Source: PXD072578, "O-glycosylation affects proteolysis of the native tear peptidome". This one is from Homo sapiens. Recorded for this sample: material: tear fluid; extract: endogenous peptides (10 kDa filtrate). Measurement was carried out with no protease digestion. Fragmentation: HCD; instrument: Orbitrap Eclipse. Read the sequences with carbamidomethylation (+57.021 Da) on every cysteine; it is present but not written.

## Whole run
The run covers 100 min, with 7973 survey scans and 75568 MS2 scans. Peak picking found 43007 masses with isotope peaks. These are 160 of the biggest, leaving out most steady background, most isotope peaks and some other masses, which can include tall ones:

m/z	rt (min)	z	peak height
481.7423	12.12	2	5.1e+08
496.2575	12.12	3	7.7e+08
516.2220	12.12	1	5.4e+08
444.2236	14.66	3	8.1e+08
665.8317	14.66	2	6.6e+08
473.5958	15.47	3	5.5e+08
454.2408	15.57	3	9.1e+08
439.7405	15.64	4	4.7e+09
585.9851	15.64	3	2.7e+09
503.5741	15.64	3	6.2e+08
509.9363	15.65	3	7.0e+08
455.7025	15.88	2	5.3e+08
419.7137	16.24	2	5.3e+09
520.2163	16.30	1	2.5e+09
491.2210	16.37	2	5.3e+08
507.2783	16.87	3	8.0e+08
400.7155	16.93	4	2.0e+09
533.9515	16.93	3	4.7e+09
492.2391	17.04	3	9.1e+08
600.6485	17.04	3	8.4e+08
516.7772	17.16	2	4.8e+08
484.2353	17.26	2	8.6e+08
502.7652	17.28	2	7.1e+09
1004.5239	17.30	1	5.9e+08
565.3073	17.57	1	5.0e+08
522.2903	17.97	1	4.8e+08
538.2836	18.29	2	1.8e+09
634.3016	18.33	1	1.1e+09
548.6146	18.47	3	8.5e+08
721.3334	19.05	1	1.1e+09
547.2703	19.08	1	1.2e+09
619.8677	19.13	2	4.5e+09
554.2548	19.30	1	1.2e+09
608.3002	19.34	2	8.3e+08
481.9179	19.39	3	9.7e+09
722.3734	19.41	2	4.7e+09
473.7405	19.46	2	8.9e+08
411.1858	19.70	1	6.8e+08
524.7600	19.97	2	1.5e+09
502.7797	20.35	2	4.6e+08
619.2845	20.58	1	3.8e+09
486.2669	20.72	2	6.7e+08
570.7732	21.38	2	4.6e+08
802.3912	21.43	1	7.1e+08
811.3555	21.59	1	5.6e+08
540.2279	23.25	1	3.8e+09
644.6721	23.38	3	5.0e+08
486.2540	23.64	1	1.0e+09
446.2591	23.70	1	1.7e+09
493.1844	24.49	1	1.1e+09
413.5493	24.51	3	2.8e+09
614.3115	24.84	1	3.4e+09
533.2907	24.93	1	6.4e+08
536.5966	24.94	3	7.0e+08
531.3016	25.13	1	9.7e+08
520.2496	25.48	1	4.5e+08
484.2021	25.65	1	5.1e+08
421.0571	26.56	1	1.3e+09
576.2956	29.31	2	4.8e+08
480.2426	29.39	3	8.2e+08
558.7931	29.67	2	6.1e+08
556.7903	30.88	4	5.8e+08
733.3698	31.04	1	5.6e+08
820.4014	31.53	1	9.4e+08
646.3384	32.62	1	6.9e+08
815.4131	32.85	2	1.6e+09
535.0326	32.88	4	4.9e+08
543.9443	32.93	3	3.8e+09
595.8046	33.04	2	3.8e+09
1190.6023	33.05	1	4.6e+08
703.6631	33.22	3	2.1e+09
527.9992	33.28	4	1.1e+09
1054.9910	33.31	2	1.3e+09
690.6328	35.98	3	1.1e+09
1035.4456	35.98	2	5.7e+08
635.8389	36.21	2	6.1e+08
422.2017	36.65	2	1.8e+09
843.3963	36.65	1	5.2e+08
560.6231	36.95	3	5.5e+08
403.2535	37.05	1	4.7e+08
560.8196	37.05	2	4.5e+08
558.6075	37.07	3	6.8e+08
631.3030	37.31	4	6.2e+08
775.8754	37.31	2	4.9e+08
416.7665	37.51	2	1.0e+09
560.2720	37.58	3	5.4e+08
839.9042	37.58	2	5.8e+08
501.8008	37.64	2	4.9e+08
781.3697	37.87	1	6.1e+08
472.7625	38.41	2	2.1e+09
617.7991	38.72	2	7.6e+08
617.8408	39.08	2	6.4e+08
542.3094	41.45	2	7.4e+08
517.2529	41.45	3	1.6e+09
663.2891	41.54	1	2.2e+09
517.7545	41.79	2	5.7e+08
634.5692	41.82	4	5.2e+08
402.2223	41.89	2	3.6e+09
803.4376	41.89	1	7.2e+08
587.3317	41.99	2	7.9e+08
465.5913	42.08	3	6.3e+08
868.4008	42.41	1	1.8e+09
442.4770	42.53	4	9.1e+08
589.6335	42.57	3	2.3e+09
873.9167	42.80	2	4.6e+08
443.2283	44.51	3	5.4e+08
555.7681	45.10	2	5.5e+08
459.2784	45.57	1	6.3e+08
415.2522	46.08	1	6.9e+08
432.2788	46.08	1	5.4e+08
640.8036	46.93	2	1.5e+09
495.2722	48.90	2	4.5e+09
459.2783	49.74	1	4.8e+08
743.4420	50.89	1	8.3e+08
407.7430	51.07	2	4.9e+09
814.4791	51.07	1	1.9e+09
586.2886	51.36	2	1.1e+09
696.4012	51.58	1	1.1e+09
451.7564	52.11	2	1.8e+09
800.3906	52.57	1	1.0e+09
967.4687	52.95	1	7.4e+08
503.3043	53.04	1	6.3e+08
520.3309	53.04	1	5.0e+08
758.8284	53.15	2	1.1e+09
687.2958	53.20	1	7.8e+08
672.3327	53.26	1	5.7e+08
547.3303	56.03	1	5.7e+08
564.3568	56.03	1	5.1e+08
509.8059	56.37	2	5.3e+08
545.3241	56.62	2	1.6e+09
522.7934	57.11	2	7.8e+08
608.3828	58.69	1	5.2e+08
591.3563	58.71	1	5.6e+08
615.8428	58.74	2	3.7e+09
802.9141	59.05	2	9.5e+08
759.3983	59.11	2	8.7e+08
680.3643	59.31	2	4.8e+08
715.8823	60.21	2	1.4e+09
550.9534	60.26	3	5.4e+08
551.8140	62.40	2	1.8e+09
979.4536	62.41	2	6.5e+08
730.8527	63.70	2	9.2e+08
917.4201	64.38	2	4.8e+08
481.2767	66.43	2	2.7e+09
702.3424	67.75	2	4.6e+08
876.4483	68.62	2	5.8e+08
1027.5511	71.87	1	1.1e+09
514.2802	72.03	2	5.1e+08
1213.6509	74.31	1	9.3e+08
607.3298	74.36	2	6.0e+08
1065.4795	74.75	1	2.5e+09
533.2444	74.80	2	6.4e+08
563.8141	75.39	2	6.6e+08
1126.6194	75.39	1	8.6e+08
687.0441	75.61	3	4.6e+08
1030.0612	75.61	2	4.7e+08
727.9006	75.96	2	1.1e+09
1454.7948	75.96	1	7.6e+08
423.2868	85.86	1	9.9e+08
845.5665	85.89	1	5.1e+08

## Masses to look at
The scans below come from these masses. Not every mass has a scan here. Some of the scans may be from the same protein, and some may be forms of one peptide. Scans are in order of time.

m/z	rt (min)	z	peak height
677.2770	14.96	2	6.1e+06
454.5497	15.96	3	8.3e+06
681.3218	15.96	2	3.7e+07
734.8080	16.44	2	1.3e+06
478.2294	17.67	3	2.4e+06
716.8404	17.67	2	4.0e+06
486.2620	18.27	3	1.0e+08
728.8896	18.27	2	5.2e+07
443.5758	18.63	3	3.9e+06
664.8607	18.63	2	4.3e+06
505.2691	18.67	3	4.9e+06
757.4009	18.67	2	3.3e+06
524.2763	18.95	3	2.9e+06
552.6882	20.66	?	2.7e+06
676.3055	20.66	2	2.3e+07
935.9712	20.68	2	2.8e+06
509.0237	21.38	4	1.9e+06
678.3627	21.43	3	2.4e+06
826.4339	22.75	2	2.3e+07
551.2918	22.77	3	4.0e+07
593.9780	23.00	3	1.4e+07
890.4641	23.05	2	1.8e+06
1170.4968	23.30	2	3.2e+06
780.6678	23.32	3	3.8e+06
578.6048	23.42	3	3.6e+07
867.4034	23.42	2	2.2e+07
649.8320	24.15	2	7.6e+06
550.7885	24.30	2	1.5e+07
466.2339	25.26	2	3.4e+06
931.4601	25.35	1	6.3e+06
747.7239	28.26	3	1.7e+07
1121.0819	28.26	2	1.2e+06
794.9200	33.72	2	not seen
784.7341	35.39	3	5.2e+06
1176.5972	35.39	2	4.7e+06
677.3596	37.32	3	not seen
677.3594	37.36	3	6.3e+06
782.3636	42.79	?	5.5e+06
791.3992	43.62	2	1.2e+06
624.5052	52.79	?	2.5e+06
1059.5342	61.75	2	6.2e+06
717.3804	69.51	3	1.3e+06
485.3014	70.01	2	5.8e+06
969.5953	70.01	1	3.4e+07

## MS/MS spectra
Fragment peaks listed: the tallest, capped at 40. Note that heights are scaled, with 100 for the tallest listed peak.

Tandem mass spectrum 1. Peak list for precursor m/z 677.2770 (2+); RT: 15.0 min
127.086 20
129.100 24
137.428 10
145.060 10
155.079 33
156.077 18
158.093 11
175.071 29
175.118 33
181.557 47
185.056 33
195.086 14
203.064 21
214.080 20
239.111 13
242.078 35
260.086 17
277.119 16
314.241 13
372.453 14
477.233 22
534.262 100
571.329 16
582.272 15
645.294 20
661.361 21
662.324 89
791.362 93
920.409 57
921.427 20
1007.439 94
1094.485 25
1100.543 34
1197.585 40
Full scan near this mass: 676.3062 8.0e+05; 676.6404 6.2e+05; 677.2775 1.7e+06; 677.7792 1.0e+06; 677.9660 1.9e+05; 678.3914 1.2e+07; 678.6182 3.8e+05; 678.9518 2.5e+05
Match: DSGSSEEQGGSSRA, probability 0.99
Annotation: int. SG (145.060), a2 (175.071), b2-18 (185.056), b2 (203.064), b3-18 (242.078), b3 (260.086), y5 (477.233), y6 (534.262), y7-17 (645.294), y7 (662.324), y8 (791.362), y9 (920.409), y10 (1007.439), y11 (1094.485)

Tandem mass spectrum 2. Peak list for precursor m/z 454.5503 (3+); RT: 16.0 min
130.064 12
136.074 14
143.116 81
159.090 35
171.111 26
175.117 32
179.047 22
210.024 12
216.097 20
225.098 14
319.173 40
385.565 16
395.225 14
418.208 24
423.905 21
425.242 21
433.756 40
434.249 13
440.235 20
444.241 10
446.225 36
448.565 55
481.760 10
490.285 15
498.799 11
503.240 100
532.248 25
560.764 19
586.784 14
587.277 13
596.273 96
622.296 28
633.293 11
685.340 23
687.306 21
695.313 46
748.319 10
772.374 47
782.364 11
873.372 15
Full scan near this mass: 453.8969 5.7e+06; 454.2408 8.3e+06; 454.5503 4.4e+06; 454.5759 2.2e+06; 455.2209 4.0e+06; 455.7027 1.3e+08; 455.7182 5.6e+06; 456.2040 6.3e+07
Match: AVADTRDQADGSR, probability 0.99
Annotation: a2 (143.116), b2 (171.111), y1 (175.117), y3 (319.173), y9^2 (503.240), y11-18^2 (587.277), y11^2 (596.273), y6 (633.293), y7 (748.319)

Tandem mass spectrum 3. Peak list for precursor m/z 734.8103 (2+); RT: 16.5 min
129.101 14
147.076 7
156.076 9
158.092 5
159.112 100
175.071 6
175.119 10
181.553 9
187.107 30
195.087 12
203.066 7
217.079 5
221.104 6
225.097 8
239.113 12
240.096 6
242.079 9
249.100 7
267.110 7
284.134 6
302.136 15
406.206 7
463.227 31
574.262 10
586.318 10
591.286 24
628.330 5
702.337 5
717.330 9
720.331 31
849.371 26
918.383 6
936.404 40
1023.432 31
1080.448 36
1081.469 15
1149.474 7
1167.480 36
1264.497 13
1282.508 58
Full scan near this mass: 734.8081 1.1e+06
Match: SVDSGSSEEQGGSSR, probability 0.99
Annotation: int. SS-28 (147.076), y1-17 (158.092), a2 (159.112), int. SS (175.071), y1 (175.119), b2 (187.107), int. DS (203.066), b3 (302.136), y4 (406.206), y5 (463.227), y6-17 (574.262), y6 (591.286), y7 (720.331), y8 (849.371), y9-18 (918.383), y9 (936.404), y10 (1023.432), y11 (1080.448), y12-18 (1149.474), y12 (1167.480), y13-18 (1264.497), y13 (1282.508)

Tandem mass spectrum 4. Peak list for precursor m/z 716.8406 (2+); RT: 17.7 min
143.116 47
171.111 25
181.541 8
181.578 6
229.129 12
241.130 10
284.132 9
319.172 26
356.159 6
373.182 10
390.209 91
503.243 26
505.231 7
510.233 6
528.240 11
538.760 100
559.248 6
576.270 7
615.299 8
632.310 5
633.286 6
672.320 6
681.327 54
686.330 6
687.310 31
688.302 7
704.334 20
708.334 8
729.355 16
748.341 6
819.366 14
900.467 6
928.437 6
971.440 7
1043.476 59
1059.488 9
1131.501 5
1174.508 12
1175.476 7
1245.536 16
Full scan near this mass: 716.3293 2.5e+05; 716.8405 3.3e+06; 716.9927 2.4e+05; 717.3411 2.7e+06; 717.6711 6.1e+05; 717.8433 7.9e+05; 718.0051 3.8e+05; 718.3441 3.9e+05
Relative to scan 2, this peptide measures about 71.04 Da heavier. Shared peaks include scan 2's b2. Moved by the same mass, divided by the ion's charge: that scan's y3 to 390.209 (y4 here), y6 to 704.334 (y7 here), y7 to 819.366 (y8 here), y9^2 to 538.760 (y10^2 here).
Match: AVADTRDQADGSRA, probability 0.99
Annotation: a2 (143.116), b2 (171.111), y2-17 (229.129), y4-17 (373.182), y4 (390.209), y5 (505.231), y10^2 (538.760), y6-17 (559.248), y6 (576.270), b13^2 (672.320), y13^2 (681.327), y7-18 (686.330), y7-17 (687.310), y7 (704.334), p-17^2 (708.334), b7 (729.355), y8 (819.366), b9 (928.437), b10 (1043.476), y10-17 (1059.488), y11-17 (1174.508), y12-17 (1245.536)

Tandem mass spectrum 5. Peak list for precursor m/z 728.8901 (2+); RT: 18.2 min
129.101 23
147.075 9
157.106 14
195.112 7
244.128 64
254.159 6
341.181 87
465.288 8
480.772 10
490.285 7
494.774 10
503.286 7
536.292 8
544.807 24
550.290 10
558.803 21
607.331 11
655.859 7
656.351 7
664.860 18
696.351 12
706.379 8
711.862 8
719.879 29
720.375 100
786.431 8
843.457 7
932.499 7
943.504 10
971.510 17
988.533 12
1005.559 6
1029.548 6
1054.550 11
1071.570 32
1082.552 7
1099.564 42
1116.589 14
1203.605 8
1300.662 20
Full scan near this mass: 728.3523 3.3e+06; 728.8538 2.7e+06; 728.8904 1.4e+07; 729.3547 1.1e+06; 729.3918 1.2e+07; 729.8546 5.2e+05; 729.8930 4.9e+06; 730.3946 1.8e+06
Match: RPPRPAQGQQPPQ, probability 0.99
Annotation: y1 (147.075), int. PP (195.112), y2 (244.128), b2 (254.159), y3 (341.181), b4-17 (490.285), b9^2 (494.774), b10-17^2 (550.290), b10^2 (558.803), b11^2 (607.331), b12^2 (655.859), p-18^2 (719.879), p-17^2 (720.375), b7-17 (786.431), b8-17 (843.457), b9-17 (971.510), b9 (988.533), b10-17 (1099.564), b10 (1116.589), y11 (1203.605), y12 (1300.662)

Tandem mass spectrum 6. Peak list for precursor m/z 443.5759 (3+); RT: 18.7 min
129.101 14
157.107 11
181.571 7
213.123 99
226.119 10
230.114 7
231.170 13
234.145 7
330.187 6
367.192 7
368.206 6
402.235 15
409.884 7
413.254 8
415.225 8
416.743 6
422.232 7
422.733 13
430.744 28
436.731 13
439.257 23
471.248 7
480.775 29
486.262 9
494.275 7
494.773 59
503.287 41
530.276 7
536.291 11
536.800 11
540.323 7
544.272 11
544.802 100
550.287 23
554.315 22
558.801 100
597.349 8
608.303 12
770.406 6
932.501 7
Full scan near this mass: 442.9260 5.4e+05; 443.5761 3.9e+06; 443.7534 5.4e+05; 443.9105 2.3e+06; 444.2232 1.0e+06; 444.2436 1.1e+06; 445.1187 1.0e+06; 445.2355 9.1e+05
Compared with scan 5, this peptide measures about 128.06 Da lighter. The peaks in common include that scan's b9^2 and b10^2. Shifted by that mass: that scan's y3 to 213.123 (y2 here).
Match: RPPRPAQGQQPP, probability 0.90
Annotation: y2 (213.123), int. QP (226.119), b7^2 (402.235), b8-17^2 (422.232), b8^2 (430.744), b9-17^2 (486.262), b9^2 (494.773), b10-17^2 (550.287), b10^2 (558.801)

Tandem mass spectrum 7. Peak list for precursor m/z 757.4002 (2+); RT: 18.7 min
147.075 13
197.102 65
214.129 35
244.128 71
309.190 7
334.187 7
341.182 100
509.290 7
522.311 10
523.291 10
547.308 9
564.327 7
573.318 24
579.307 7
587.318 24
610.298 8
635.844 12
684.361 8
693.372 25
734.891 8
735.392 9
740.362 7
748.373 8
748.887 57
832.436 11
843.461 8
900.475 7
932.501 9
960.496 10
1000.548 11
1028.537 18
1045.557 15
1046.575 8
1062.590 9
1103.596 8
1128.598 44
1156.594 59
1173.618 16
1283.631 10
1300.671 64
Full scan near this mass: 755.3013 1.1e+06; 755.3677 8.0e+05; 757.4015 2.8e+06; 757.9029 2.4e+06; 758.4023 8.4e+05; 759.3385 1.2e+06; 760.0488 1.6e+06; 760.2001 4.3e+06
Relative to scan 5, the neutral mass is about 57.02 Da heavier. Shared peaks include scan 5's y1, y2, y3 and y12. Moved by the same mass, divided by the ion's charge: scan 5's b9 to 1045.557 (b10 here), b9^2 to 523.291 (b10^2 here), b10 to 1173.618 (b11 here), b10^2 to 587.318 (b11^2 here), b11^2 to 635.844 (b12^2 here).
Match: GRPPRPAQGQQPPQ, probability 0.90
Annotation: y1 (147.075), b2-17 (197.102), b2 (214.129), y2 (244.128), y3 (341.182), b10^2 (523.291), b5-17 (547.308), b5 (564.327), b11^2 (587.318), b12^2 (635.844), b13^2 (684.361), p-17^2 (748.887), b8-17 (843.461), b9-17 (900.475), b10-17 (1028.537), b10 (1045.557), b11-17 (1156.594), b11 (1173.618), y12-17 (1283.631), y12 (1300.671)

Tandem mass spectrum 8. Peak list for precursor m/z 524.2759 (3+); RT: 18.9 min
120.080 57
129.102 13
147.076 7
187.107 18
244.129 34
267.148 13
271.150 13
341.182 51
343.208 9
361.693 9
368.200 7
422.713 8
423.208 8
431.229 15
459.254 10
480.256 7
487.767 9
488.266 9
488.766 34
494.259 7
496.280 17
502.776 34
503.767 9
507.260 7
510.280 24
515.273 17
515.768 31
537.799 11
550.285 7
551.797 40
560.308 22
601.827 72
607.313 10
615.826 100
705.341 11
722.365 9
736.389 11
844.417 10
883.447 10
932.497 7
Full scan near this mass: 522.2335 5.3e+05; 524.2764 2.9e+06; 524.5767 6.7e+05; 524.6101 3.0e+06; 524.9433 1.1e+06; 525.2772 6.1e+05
Compared with scan 7, the neutral mass is about 57.02 Da heavier. The peaks in common include that scan's y1, y2 and y3. Moved by the same mass, divided by the ion's charge: scan 7's b2 to 271.150 (b3 here), b10^2 to 551.797 (b11^2 here), b11^2 to 615.826 (b12^2 here).
Match: GGRPPRPAQGQQPPQ, probability 0.99
Annotation: y1 (147.076), y2 (244.129), b3 (271.150), y3 (341.182), b4 (368.200), b9^2 (459.254), b10^2 (487.767), b10^2 isotope (488.266), b11^2 (551.797), b12-17^2 (607.313), b12^2 (615.826)

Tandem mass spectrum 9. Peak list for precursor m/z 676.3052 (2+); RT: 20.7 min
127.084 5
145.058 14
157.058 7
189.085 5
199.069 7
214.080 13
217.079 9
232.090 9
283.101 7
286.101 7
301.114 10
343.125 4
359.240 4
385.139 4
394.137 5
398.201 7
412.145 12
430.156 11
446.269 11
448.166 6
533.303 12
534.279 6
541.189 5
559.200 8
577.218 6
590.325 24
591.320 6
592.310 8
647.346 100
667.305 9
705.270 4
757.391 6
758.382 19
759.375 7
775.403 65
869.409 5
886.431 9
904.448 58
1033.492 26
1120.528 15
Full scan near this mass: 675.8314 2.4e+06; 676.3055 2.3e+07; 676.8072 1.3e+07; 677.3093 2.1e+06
Match: SGSSEEQGGSSRAL, probability 0.99
Annotation: b2 (145.058), b3-18 (214.080), b3 (232.090), b4-18 (301.114), y3 (359.240), b5-18 (430.156), y4 (446.269), b5 (448.166), y5 (533.303), b6-18 (559.200), b6 (577.218), y6 (590.325), y7 (647.346), p-18^2 (667.305), b7 (705.270), y8-18 (757.391), y8-17 (758.382), y8 (775.403), y9-18 (886.431), y9 (904.448), y10 (1033.492), y11 (1120.528)

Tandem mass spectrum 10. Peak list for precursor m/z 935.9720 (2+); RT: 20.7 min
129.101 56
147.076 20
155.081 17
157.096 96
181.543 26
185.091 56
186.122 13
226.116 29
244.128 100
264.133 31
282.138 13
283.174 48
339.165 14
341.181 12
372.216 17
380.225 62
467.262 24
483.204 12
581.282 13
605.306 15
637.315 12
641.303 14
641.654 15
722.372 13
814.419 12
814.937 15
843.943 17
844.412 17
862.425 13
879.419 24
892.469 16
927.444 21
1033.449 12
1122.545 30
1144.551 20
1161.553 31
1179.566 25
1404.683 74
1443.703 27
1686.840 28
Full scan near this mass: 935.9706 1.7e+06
Match: SPPGKPQGPPQQEGNKPQ, probability 0.90
Annotation: y1 (147.076), int. PG (155.081), a2 (157.096), b2 (185.091), int. GK (186.122), y2-18 (226.116), y2 (244.128), b3-18 (264.133), int. PGK (283.174), b4 (339.165), int. PPGK (380.225), b5 (467.262), y11-18^2 (581.282), int. PQGPPQ (605.306), b16^2 (814.419), y16^2 (843.943), y17^2 (892.469), p-17^2 (927.444), y10 (1122.545), y11-18 (1161.553), y11 (1179.566), y13 (1404.683), y16 (1686.840)

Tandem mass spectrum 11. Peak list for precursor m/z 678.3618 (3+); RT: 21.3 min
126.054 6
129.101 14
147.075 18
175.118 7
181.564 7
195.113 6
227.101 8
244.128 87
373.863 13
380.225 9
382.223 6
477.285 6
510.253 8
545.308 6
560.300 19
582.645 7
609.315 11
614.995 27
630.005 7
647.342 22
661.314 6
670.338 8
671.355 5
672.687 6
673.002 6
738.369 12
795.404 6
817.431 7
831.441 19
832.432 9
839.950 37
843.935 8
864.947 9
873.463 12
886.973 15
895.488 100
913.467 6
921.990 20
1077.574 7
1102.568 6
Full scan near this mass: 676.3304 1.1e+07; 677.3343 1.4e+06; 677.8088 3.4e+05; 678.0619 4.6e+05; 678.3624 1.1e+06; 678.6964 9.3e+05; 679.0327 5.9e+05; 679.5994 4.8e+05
Match: RPQGGNQPQRPPPPPGKPQ, probability 0.90
Annotation: y1 (147.075), int. PP (195.113), y2-17 (227.101), y2 (244.128), b3 (382.223), int. PPPGK (477.285), b10^2 (560.300), p-17^3 (672.687), b7 (738.369), b16^2 (831.441), b17-17^2 (886.973), b17^2 (895.488), b10-17 (1102.568)

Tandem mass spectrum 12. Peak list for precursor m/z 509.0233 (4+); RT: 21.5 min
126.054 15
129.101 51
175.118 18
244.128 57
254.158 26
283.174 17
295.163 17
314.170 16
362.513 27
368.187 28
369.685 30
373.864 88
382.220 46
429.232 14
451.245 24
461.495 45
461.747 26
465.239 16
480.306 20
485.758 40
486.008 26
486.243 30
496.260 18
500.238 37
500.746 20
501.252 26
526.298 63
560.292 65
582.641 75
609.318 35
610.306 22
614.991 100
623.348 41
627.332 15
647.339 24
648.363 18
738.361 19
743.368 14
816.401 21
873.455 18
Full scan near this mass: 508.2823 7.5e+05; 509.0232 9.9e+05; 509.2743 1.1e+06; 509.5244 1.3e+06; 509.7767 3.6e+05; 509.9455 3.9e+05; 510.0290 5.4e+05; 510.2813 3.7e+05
Same neutral mass as scan 11, at another charge and at about the same time. Shared peaks include that scan's b3, b7, b10^2 and y2.
Match: RPQGGNQPQRPPPPPGKPQ, probability 0.99
Annotation: y2 (244.128), b2 (254.158), int. PGK (283.174), b7^2 (369.685), b10^3 (373.864), b3 (382.220), b5 (496.260), y5 (526.298), b10^2 (560.292), b6 (610.306), y6 (623.348), y12^2 (648.363), b7 (738.361)

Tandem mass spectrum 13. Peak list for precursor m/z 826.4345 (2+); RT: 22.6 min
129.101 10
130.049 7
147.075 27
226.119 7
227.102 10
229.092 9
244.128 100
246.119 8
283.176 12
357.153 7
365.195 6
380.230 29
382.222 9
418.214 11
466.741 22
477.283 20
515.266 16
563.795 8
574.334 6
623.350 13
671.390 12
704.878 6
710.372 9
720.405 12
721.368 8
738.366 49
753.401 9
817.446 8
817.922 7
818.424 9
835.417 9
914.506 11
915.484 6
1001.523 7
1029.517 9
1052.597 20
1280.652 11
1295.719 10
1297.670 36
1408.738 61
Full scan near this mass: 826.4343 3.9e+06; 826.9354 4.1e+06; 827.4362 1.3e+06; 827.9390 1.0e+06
Relative to scan 11, the neutral mass is about 381.21 Da lighter. Shared peaks include scan 11's y1 and y2. Moved by the same mass, divided by the ion's charge: that scan's b7 to 357.153 (b4 here), b17^2 to 704.878 (b14^2 here).
Match: GGNQPQRPPPPPGKPQ, probability 0.99
Annotation: y1-17 (130.049), y1 (147.075), y2-18 (226.119), y2-17 (227.102), b3 (229.092), y2 (244.128), int. PGK (283.176), b4 (357.153), int. PPGK (380.230), int. PQR (382.222), b8^2 (418.214), b9^2 (466.741), int. PPPGK (477.283), b10^2 (515.266), b11^2 (563.795), int. PPPPGK (574.334), y6 (623.350), b14^2 (704.878), a7 (710.372), y7 (720.405), b7 (738.366), b15^2 (753.401), y8 (817.446), p-17^2 (817.922), p-17^2 isotope (818.424), b8 (835.417), y9 (914.506), a10 (1001.523), b10 (1029.517), b13 (1280.652), y12 (1295.719), b14 (1408.738)

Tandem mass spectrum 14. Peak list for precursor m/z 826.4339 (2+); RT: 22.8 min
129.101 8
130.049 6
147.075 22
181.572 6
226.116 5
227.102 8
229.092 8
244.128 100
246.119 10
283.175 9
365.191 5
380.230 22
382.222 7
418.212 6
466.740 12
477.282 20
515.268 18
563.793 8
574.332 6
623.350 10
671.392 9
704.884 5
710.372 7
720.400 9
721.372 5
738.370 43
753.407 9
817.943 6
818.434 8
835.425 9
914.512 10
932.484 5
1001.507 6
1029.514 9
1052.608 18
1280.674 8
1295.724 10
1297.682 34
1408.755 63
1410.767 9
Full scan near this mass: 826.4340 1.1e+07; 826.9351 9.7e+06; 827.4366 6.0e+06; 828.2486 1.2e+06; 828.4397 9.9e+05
Same precursor as scan 13 and at about the same time. Recurring here: scan 13's b14^2, b15^2, y1, y2, y6, y7, y9 and y12.
Match: GGNQPQRPPPPPGKPQ, probability 0.99
Annotation: y1-17 (130.049), y1 (147.075), y2-17 (227.102), b3 (229.092), y2 (244.128), int. PGK (283.175), int. PPGK (380.230), int. PQR (382.222), b8^2 (418.212), b9^2 (466.740), int. PPPGK (477.282), b10^2 (515.268), b11^2 (563.793), int. PPPPGK (574.332), y6 (623.350), b14^2 (704.884), a7 (710.372), y7 (720.400), b7 (738.370), b15^2 (753.407), b8 (835.425), y9 (914.512), b9 (932.484), b10 (1029.514), b13 (1280.674), y12 (1295.724), b14 (1408.755)

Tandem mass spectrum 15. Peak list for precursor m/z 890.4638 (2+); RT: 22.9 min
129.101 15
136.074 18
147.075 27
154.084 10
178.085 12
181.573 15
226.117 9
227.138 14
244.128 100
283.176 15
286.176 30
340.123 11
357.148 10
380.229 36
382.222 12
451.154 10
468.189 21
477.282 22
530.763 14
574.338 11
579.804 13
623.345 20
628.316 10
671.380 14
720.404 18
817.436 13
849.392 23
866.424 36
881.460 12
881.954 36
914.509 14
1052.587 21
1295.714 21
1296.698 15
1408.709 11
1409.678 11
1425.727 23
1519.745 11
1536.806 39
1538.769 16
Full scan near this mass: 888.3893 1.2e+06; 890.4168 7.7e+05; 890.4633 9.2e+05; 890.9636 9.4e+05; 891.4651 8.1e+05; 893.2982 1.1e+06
Relative to scan 13, this peptide measures about 128.06 Da heavier. The peaks in common include scan 13's y1, y2, y6, y7, y9 and y12. Moved by the same mass, divided by the ion's charge: scan 13's b3 to 357.148 (b4 here), b7 to 866.424 (b8 here), b9^2 to 530.763 (b10^2 here), b13 to 1408.709 (b14 here), b14 to 1536.806 (b15 here).
Match: QGGNQPQRPPPPPGKPQ, probability 0.99
Annotation: y1 (147.075), y2-18 (226.117), y2 (244.128), int. PGK (283.176), b4-17 (340.123), b4 (357.148), int. PPGK (380.229), b5-17 (468.189), int. PPPGK (477.282), b10^2 (530.763), y6 (623.345), y7 (720.404), b16^2 (817.436), b8-17 (849.392), b8 (866.424), p-18^2 (881.460), p-17^2 (881.954), y9 (914.509), y12 (1295.714), b14 (1408.709), b15 (1536.806)

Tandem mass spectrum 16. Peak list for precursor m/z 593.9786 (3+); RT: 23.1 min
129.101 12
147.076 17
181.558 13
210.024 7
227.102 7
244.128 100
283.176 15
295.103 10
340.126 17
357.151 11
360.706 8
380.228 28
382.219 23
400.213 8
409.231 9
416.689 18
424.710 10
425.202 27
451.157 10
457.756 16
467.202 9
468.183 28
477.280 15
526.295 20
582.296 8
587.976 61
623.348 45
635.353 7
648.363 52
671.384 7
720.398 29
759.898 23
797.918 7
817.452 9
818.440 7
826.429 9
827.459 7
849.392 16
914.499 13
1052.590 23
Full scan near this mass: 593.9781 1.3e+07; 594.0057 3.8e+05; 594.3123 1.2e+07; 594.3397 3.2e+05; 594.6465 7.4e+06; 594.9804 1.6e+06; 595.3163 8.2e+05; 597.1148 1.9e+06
Same neutral mass as scan 15, in a different charge state and at about the same time. Recurring here: that scan's b4, y1, y2, y6, y7 and y9.
Match: QGGNQPQRPPPPPGKPQ, probability 0.99
Annotation: y1 (147.076), y2-17 (227.102), y2 (244.128), int. PGK (283.176), b4-17 (340.126), b4 (357.151), y7^2 (360.706), int. PPGK (380.228), int. PQR (382.219), y8^2 (409.231), b8-18^2 (424.710), b8-17^2 (425.202), y9^2 (457.756), b5-18 (467.202), b5-17 (468.183), int. PPPGK (477.280), y5 (526.295), p-18^3 (587.976), y6 (623.348), y12^2 (648.363), y7 (720.398), b15-18^2 (759.898), y15^2 (797.918), y8 (817.452), y16^2 (826.429), b8-17 (849.392), y9 (914.499)

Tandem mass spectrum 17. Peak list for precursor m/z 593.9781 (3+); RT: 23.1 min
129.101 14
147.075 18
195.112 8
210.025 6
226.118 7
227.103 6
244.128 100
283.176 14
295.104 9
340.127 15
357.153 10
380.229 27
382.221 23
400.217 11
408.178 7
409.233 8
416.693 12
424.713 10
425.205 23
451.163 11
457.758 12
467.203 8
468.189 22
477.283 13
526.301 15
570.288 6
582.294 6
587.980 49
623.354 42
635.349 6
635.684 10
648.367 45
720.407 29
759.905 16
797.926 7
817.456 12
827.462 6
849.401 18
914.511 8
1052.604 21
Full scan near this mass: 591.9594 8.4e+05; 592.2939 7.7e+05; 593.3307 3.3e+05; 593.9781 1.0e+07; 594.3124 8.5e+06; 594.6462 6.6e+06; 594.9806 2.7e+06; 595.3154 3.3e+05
Same neutral mass as scan 15, at another charge and at about the same time. The peaks in common include that scan's b4, y1, y2, y6, y7 and y9.
Match: QGGNQPQRPPPPPGKPQ, probability 0.99
Annotation: y1 (147.075), int. PP (195.112), y2-18 (226.118), y2-17 (227.103), y2 (244.128), int. PGK (283.176), b4-17 (340.127), b4 (357.153), int. PPGK (380.229), int. PQR (382.221), y8^2 (409.233), b8-18^2 (424.713), b8-17^2 (425.205), y9^2 (457.758), b5-18 (467.203), b5-17 (468.189), int. PPPGK (477.283), y5 (526.301), b11-18^2 (570.288), p-18^3 (587.980), y6 (623.354), y12^2 (648.367), y7 (720.407), b15-18^2 (759.905), y15^2 (797.926), y8 (817.456), b8-17 (849.401), y9 (914.511)

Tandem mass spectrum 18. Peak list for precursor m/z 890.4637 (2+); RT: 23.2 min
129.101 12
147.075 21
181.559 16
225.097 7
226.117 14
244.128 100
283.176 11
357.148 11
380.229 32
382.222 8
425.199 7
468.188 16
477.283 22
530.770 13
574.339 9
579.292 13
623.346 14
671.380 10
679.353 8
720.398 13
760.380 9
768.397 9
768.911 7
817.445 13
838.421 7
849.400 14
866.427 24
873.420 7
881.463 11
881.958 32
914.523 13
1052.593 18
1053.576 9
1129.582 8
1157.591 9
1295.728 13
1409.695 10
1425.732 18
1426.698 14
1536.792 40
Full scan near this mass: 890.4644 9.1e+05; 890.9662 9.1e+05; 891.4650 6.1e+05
Same precursor as scan 15 and at about the same time. Shared peaks include scan 15's b10^2, b15, y1, y2, y6, y7, y9 and y12.
Match: QGGNQPQRPPPPPGKPQ, probability 0.99
Annotation: y1 (147.075), b3-18 (225.097), y2-18 (226.117), y2 (244.128), int. PGK (283.176), b4 (357.148), int. PPGK (380.229), b8-17^2 (425.199), b5-17 (468.188), int. PPPGK (477.283), b10^2 (530.770), b11^2 (579.292), y6 (623.346), y7 (720.398), b15-17^2 (760.380), b15^2 (768.911), y8 (817.445), a8 (838.421), b8-17 (849.400), b8 (866.427), p-18^2 (881.463), p-17^2 (881.958), y9 (914.523), y10-17 (1053.576), a11 (1129.582), b11 (1157.591), y12 (1295.728), b15 (1536.792)

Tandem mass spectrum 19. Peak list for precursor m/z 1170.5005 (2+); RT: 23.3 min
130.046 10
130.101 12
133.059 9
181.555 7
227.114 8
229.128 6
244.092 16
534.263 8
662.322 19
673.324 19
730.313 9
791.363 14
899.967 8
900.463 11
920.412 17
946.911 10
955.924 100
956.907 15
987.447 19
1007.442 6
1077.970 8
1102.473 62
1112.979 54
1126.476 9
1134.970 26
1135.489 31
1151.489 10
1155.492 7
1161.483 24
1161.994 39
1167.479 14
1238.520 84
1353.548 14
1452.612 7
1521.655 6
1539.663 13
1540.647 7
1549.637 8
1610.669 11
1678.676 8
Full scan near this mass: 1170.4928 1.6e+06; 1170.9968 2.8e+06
Against scan 1, this peptide measures about 986.45 Da heavier. Shared peaks include that scan's y6, y7, y8, y9 and y10.
Match: DQADGSRASVDSGSSEEQGGSSRA, probability 0.99
Annotation: y2-17 (229.128), b2 (244.092), y6 (534.263), y7 (662.322), b7 (730.313), y8 (791.363), y9 (920.412), y20-18^2 (946.911), y20^2 (955.924), b10 (987.447), y10 (1007.442), b11 (1102.473), y23^2 (1112.979), y12 (1151.489), p-18^2 (1161.483), p-17^2 (1161.994), y13 (1238.520), y14 (1353.548), y15 (1452.612), y16-18 (1521.655), y16 (1539.663), b16 (1549.637), y17 (1610.669), b17 (1678.676)

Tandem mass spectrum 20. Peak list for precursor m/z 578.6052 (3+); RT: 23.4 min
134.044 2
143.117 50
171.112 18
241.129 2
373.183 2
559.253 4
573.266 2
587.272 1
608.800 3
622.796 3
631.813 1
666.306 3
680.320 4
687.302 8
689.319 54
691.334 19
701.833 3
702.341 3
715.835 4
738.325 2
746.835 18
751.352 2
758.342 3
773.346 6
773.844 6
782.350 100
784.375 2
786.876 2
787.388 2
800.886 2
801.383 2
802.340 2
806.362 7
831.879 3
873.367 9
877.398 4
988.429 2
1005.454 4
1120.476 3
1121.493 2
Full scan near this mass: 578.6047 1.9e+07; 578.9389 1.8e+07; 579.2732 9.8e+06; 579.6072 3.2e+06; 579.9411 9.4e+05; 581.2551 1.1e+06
Compared with scan 4, the neutral mass is about 301.13 Da heavier. Shared peaks include that scan's b2. Moved by the same mass: scan 4's y4 to 691.334 (y7 here), y5 to 806.362 (y8 here), y6 to 877.398 (y9 here), y7 to 1005.454 (y10 here), y8 to 1120.476 (y11 here).
Match: AVADTRDQADGSRASVD, probability 0.99
Annotation: y1 (134.044), a2 (143.117), b2 (171.112), int. DTR (373.183), y13-18^2 (680.320), y13^2 (689.319), y7 (691.334), y14-17^2 (738.325), y14^2 (746.835), b15^2 (751.352), y15-18^2 (773.346), y15-17^2 (773.844), y15^2 (782.350), b16^2 (800.886), b16^2 isotope (801.383), y8 (806.362), y16^2 (831.879), y9 (877.398), y10-17 (988.429), y10 (1005.454), y11 (1120.476)

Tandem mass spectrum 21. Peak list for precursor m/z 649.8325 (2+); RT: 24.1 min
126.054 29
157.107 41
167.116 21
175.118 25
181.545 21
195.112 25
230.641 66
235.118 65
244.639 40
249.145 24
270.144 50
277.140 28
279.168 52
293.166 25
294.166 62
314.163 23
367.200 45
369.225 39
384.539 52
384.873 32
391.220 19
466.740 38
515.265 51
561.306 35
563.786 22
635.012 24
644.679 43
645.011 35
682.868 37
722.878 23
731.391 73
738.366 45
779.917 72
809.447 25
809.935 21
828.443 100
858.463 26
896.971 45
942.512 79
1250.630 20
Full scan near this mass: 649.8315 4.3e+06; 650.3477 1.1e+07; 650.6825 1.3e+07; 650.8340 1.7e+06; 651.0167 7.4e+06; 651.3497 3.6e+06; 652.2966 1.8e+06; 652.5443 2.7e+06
Against scan 14, the neutral mass is about 353.20 Da lighter. The peaks in common include scan 14's b7, b9^2, b10^2 and b11^2. Moved by the same mass: scan 14's y6 to 270.144 (y3 here), y7 to 367.200 (y4 here), y9 to 561.306 (y6 here), y12 to 942.512 (y9 here).
Match: GGNQPQRPPPPPG, probability 0.90
Annotation: y3 (270.144), y4 (367.200), b9^2 (466.740), b10^2 (515.265), y6 (561.306), b11^2 (563.786), b7 (738.366), y8-17 (828.443), y9 (942.512)

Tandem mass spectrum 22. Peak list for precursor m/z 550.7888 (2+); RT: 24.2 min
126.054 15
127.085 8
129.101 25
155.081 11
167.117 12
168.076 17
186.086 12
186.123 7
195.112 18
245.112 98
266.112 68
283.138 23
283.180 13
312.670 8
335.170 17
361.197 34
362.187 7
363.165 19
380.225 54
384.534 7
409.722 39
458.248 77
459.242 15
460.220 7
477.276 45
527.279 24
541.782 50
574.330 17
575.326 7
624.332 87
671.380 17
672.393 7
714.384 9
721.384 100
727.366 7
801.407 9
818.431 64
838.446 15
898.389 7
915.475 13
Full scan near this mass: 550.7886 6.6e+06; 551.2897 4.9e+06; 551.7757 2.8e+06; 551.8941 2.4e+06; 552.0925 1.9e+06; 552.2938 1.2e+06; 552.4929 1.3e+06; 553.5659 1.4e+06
Match: QGPPPPPGKPE, probability 0.99
Annotation: int. GP-28 (127.085), int. GP (155.081), int. PP-28 (167.117), b2-18 (168.076), b2 (186.086), int. GK (186.123), int. PP (195.112), y2 (245.112), b3-17 (266.112), b3 (283.138), y6^2 (312.670), y7^2 (361.197), b4-17 (363.165), int. PPGK (380.225), y8^2 (409.722), y9^2 (458.248), b5-17 (460.220), int. PPPGK (477.276), y5 (527.279), p-18^2 (541.782), int. PPPPGK (574.330), y6 (624.332), y7 (721.384), y8-17 (801.407), y8 (818.431), b9-18 (838.446)

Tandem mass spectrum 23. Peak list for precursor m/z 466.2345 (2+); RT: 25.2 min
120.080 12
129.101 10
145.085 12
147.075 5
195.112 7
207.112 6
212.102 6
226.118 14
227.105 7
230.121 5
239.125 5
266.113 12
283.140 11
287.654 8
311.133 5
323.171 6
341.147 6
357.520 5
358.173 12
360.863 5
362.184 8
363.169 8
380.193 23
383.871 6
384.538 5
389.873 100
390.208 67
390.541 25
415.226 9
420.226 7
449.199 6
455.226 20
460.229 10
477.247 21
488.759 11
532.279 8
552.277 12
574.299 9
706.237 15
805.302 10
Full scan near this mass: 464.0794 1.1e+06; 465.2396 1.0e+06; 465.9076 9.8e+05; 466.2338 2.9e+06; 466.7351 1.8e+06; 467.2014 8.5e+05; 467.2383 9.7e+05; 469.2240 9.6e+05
Match: QGPPPPPQGG, probability 0.90
Annotation: b3-17 (266.113), b3 (283.140), int. PPQ (323.171), y4-17 (341.147), y4 (358.173), b4-18 (362.184), b4-17 (363.169), b4 (380.193), int. PPPQ (420.226), y5 (455.226), b5 (477.247), y6 (552.277), b6 (574.299)

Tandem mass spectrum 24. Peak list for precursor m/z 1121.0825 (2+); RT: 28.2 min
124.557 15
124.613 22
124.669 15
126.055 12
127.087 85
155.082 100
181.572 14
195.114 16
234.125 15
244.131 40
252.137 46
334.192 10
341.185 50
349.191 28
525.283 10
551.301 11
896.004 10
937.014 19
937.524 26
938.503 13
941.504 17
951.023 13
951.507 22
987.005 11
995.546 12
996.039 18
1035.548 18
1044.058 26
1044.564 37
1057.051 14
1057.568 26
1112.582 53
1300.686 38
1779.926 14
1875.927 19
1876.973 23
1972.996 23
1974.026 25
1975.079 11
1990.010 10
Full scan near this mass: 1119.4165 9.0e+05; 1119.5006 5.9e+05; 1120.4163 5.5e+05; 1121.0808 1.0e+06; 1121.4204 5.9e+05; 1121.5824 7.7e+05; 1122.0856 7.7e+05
Relative to scan 8, the neutral mass is about 670.34 Da heavier. Recurring here: scan 8's y2 and y3. Moved by the same mass: scan 8's b3 to 941.504 (b10 here).
Match: GPPPPPQGGRPPRPAQGQQPPQ, probability 0.90
Annotation: a2 (127.087), b2 (155.082), int. PP (195.114), b3-18 (234.125), y2 (244.131), b3 (252.137), y3 (341.185), b4 (349.191), b6-18 (525.283), b10 (941.504), y20-17^2 (1035.548), y20^2 (1044.058), y20^2 isotope (1044.564), p-17^2 (1112.582), y12 (1300.686)

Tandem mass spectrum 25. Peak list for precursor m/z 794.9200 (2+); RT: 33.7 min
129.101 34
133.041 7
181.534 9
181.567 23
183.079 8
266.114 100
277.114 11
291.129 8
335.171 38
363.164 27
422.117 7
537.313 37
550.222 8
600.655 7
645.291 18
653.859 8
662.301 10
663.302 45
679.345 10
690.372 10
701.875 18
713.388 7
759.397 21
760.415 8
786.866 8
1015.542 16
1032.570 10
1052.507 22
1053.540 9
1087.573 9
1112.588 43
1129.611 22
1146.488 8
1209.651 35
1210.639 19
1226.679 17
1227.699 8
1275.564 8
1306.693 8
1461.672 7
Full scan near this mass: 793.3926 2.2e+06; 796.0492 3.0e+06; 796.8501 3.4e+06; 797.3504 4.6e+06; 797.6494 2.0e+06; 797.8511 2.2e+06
Match: (pyro)-QGPPPPPQGGRPPRPA, probability 0.90
Annotation: b3 (266.114), a4 (335.171), b4 (363.164), y5 (537.313), y13-17^2 (653.859), b14^2 (701.875), y10-17 (1015.542), y10 (1032.570), b11 (1052.507), y11-17 (1112.588), y11 (1129.611), y12-17 (1209.651), y12 (1226.679), y13-17 (1306.693)

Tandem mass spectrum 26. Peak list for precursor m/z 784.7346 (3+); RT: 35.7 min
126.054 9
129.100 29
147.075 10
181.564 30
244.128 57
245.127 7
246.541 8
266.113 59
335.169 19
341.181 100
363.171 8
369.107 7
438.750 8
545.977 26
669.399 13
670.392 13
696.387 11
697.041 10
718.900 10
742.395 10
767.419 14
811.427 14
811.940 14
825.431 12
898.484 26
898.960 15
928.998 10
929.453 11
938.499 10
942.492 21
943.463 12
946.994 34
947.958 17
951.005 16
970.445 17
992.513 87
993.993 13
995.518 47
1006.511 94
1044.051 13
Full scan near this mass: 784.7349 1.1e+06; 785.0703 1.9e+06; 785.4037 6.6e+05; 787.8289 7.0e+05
Against scan 24, this peptide measures about 111.03 Da heavier. Shared peaks include that scan's y2, y3 and y20^2. Moved by the same mass: scan 24's b2 to 266.113 (b3 here), b3 to 363.171 (b4 here).
Match: (pyro)-QGPPPPPQGGRPPRPAQGQQPPQ, probability 0.90
Annotation: y1 (147.075), y2 (244.128), b3 (266.113), a4 (335.169), y3 (341.181), b4 (363.171), y17^2 (898.484), y18-17^2 (938.499), b19^2 (942.492), y18^2 (946.994), y19^2 (995.518), b20^2 (1006.511), y20^2 (1044.051)

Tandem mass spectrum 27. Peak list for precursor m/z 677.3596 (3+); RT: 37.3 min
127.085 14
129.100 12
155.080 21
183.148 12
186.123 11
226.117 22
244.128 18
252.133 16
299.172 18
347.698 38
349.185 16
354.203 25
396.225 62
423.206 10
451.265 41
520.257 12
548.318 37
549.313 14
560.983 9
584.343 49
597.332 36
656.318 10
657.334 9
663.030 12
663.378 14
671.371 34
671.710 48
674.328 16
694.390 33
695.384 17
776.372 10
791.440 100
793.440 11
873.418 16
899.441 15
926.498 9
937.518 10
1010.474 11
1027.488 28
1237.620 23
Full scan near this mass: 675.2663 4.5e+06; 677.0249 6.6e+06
Match: KHYDLKQPTQPPPLPAAE, probability 0.60; or something else, probability 0.40
Annotation: y6 (597.332), b5 (657.334), p-18^3 (671.371), p-18^3 isotope (671.710), y7 (694.390), y8 (791.440)
Probably mixed in: GPPPPGGNPQQPLPPPAGKPQ/3 at m/z 676.69, with b2 (155.080), y2 (244.128), b3 (252.133), b4 (349.185), b8 (674.328), b10 (899.441)

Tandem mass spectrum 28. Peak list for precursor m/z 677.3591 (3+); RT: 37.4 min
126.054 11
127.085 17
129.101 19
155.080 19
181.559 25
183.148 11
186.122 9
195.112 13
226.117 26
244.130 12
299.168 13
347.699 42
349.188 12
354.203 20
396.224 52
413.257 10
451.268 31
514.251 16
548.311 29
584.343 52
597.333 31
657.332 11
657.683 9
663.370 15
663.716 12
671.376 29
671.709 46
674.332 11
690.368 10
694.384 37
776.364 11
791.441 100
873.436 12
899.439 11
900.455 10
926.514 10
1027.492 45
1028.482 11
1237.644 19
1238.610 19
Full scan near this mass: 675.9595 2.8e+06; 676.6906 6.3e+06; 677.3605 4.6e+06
Match: KHYDLKQPTQPPPLPAAE, probability 0.60; or something else, probability 0.40
Annotation: y6 (597.333), b5 (657.332), y7 (694.384), y8 (791.441)

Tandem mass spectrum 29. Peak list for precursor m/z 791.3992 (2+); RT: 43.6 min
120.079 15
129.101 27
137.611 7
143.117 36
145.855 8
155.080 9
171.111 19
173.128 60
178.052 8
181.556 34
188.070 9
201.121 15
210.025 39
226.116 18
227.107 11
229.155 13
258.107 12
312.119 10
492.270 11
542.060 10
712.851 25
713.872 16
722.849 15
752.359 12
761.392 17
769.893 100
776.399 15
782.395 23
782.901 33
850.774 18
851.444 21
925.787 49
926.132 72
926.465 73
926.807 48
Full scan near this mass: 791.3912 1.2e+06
Match: no reliable match

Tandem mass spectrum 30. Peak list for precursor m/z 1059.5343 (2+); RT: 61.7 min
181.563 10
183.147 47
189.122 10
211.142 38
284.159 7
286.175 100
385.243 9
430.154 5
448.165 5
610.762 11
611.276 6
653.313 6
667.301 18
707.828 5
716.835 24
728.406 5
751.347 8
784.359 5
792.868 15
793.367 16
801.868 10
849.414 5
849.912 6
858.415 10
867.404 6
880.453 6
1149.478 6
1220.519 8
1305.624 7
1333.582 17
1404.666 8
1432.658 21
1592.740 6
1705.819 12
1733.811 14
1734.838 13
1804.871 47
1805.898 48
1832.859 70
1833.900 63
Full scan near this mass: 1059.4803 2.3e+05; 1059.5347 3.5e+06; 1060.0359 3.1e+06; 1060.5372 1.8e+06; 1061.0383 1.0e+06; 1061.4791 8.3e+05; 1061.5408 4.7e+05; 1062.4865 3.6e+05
Match: SGSSEEQGGSSRALVSTLVPLG, probability 0.90
Annotation: y2 (189.122), y3 (286.175), y4 (385.243), b5-18 (430.154), b5 (448.165), b13^2 (610.762), b14^2 (667.301), b15-18^2 (707.828), b15^2 (716.835), b16-18^2 (751.347), b17-18^2 (801.868), b18-18^2 (858.415), b18^2 (867.404), b12 (1149.478), b13 (1220.519), b14 (1333.582), a15 (1404.666), b15 (1432.658), a18 (1705.819), b18 (1733.811)

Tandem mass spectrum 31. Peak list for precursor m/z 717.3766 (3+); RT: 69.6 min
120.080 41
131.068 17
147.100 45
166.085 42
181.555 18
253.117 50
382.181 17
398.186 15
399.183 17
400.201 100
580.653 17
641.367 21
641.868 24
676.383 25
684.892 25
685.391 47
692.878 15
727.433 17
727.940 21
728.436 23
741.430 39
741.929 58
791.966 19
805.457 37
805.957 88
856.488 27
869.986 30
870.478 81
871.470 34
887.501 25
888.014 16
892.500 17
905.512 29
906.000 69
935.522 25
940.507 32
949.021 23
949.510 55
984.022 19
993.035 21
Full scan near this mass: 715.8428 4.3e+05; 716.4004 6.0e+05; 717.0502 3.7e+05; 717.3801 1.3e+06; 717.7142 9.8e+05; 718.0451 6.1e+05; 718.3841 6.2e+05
Match: no peptide assigned

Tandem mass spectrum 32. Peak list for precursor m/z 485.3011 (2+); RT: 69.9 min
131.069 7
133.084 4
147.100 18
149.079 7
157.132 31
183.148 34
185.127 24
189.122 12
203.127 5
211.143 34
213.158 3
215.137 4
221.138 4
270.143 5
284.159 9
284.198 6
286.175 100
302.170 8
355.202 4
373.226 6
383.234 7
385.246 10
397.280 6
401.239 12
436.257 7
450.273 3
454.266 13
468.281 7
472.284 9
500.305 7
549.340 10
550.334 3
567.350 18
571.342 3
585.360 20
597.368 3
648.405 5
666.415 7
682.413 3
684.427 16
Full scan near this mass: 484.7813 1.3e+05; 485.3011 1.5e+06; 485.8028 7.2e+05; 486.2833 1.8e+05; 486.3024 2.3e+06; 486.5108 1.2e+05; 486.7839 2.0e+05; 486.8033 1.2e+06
Compared with scan 30, the neutral mass is about 1148.47 Da lighter. Recurring here: that scan's y2, y3 and y4. Moved by the same mass: scan 30's b15 to 284.198 (b3 here).
Match: ALVSTLVPLG, probability 0.98
Annotation: a2 (157.132), int. PL-28 (183.148), b2 (185.127), y2 (189.122), int. PL (211.143), int. LV (213.158), int. TL (215.137), int. STL-18 (284.159), b3 (284.198), y3 (286.175), int. STL (302.170), y4 (385.246), int. LVST (401.239), b5-18 (454.266), b5 (472.284), b6-18 (567.350), b6 (585.360), b7-18 (666.415), b7 (684.427)

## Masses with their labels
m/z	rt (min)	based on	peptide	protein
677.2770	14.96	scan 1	DSGSSEEQGGSSRA	PIGR
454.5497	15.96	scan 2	AVADTRDQADGSR	PIGR
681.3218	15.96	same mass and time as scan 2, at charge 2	AVADTRDQADGSR	PIGR
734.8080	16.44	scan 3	SVDSGSSEEQGGSSR	PIGR
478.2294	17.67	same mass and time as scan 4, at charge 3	AVADTRDQADGSRA	PIGR
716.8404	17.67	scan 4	AVADTRDQADGSRA	PIGR
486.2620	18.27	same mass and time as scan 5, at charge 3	RPPRPAQGQQPPQ	PRB4
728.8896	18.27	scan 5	RPPRPAQGQQPPQ	PRB4
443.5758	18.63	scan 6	RPPRPAQGQQPP	PRB4
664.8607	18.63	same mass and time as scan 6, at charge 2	RPPRPAQGQQPP	PRB4
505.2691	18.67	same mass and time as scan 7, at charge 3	GRPPRPAQGQQPPQ	PRB4
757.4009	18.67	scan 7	GRPPRPAQGQQPPQ	PRB4
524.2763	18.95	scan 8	GGRPPRPAQGQQPPQ	PRB4
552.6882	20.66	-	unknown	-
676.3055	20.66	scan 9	SGSSEEQGGSSRAL	PIGR
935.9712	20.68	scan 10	SPPGKPQGPPQQEGNKPQ	PRB4
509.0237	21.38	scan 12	RPQGGNQPQRPPPPPGKPQ	PRB4
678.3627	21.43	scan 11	RPQGGNQPQRPPPPPGKPQ	PRB4
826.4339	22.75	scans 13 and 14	GGNQPQRPPPPPGKPQ	PRB4
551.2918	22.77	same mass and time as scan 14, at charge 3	GGNQPQRPPPPPGKPQ	PRB4
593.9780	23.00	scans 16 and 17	QGGNQPQRPPPPPGKPQ	PRB4
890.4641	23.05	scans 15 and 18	QGGNQPQRPPPPPGKPQ	PRB4
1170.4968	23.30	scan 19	DQADGSRASVDSGSSEEQGGSSRA	PIGR
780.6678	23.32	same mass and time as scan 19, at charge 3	DQADGSRASVDSGSSEEQGGSSRA	PIGR
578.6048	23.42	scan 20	AVADTRDQADGSRASVD	PIGR
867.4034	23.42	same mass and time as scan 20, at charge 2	AVADTRDQADGSRASVD	PIGR
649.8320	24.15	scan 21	GGNQPQRPPPPPG	PRB4
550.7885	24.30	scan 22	QGPPPPPGKPE	PRB4
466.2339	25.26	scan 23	QGPPPPPQGG	PRB4 (or a close relative)
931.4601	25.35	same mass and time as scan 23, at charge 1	QGPPPPPQGG	PRB4 (or a close relative)
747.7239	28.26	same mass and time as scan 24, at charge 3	GPPPPPQGGRPPRPAQGQQPPQ	PRB4
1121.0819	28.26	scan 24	GPPPPPQGGRPPRPAQGQQPPQ	PRB4
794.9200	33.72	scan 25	(pyro)-QGPPPPPQGGRPPRPA	PRB4
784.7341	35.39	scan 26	(pyro)-QGPPPPPQGGRPPRPAQGQQPPQ	PRB4
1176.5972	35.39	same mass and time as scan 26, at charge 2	(pyro)-QGPPPPPQGGRPPRPAQGQQPPQ	PRB4
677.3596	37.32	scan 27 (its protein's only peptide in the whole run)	KHYDLKQPTQPPPLPAAE (uncertain)	ZEB1, if the peptide is right (rests on one peptide)
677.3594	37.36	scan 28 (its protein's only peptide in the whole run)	KHYDLKQPTQPPPLPAAE (uncertain)	ZEB1, if the peptide is right (rests on one peptide)
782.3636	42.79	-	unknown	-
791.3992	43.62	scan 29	unknown	-
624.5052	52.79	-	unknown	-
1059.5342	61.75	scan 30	SGSSEEQGGSSRALVSTLVPLG	PIGR
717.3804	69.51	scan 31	unknown	-
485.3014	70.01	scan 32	ALVSTLVPLG	PIGR
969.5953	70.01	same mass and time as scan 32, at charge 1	ALVSTLVPLG	PIGR

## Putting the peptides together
- Scans 1, 2, 3, 4, 9, 19, 20, 30 and 32: 9 peptides of Polymeric immunoglobulin receptor (PIGR, P01833). These scans cover residues 610-648 of its 764 residues.
- Scans 5, 6, 7, 8, 10, 11, 12, 13, 14, 15, 16, 17, 18, 21, 22, 23, 24, 25 and 26: 14 peptides of Basic salivary proline-rich protein 4 (PRB4, P10163). These scans cover residues 40-58, 69-79, 241-258 and 288-310 of its 310 residues. 1 of the peptides could also come from a close relative.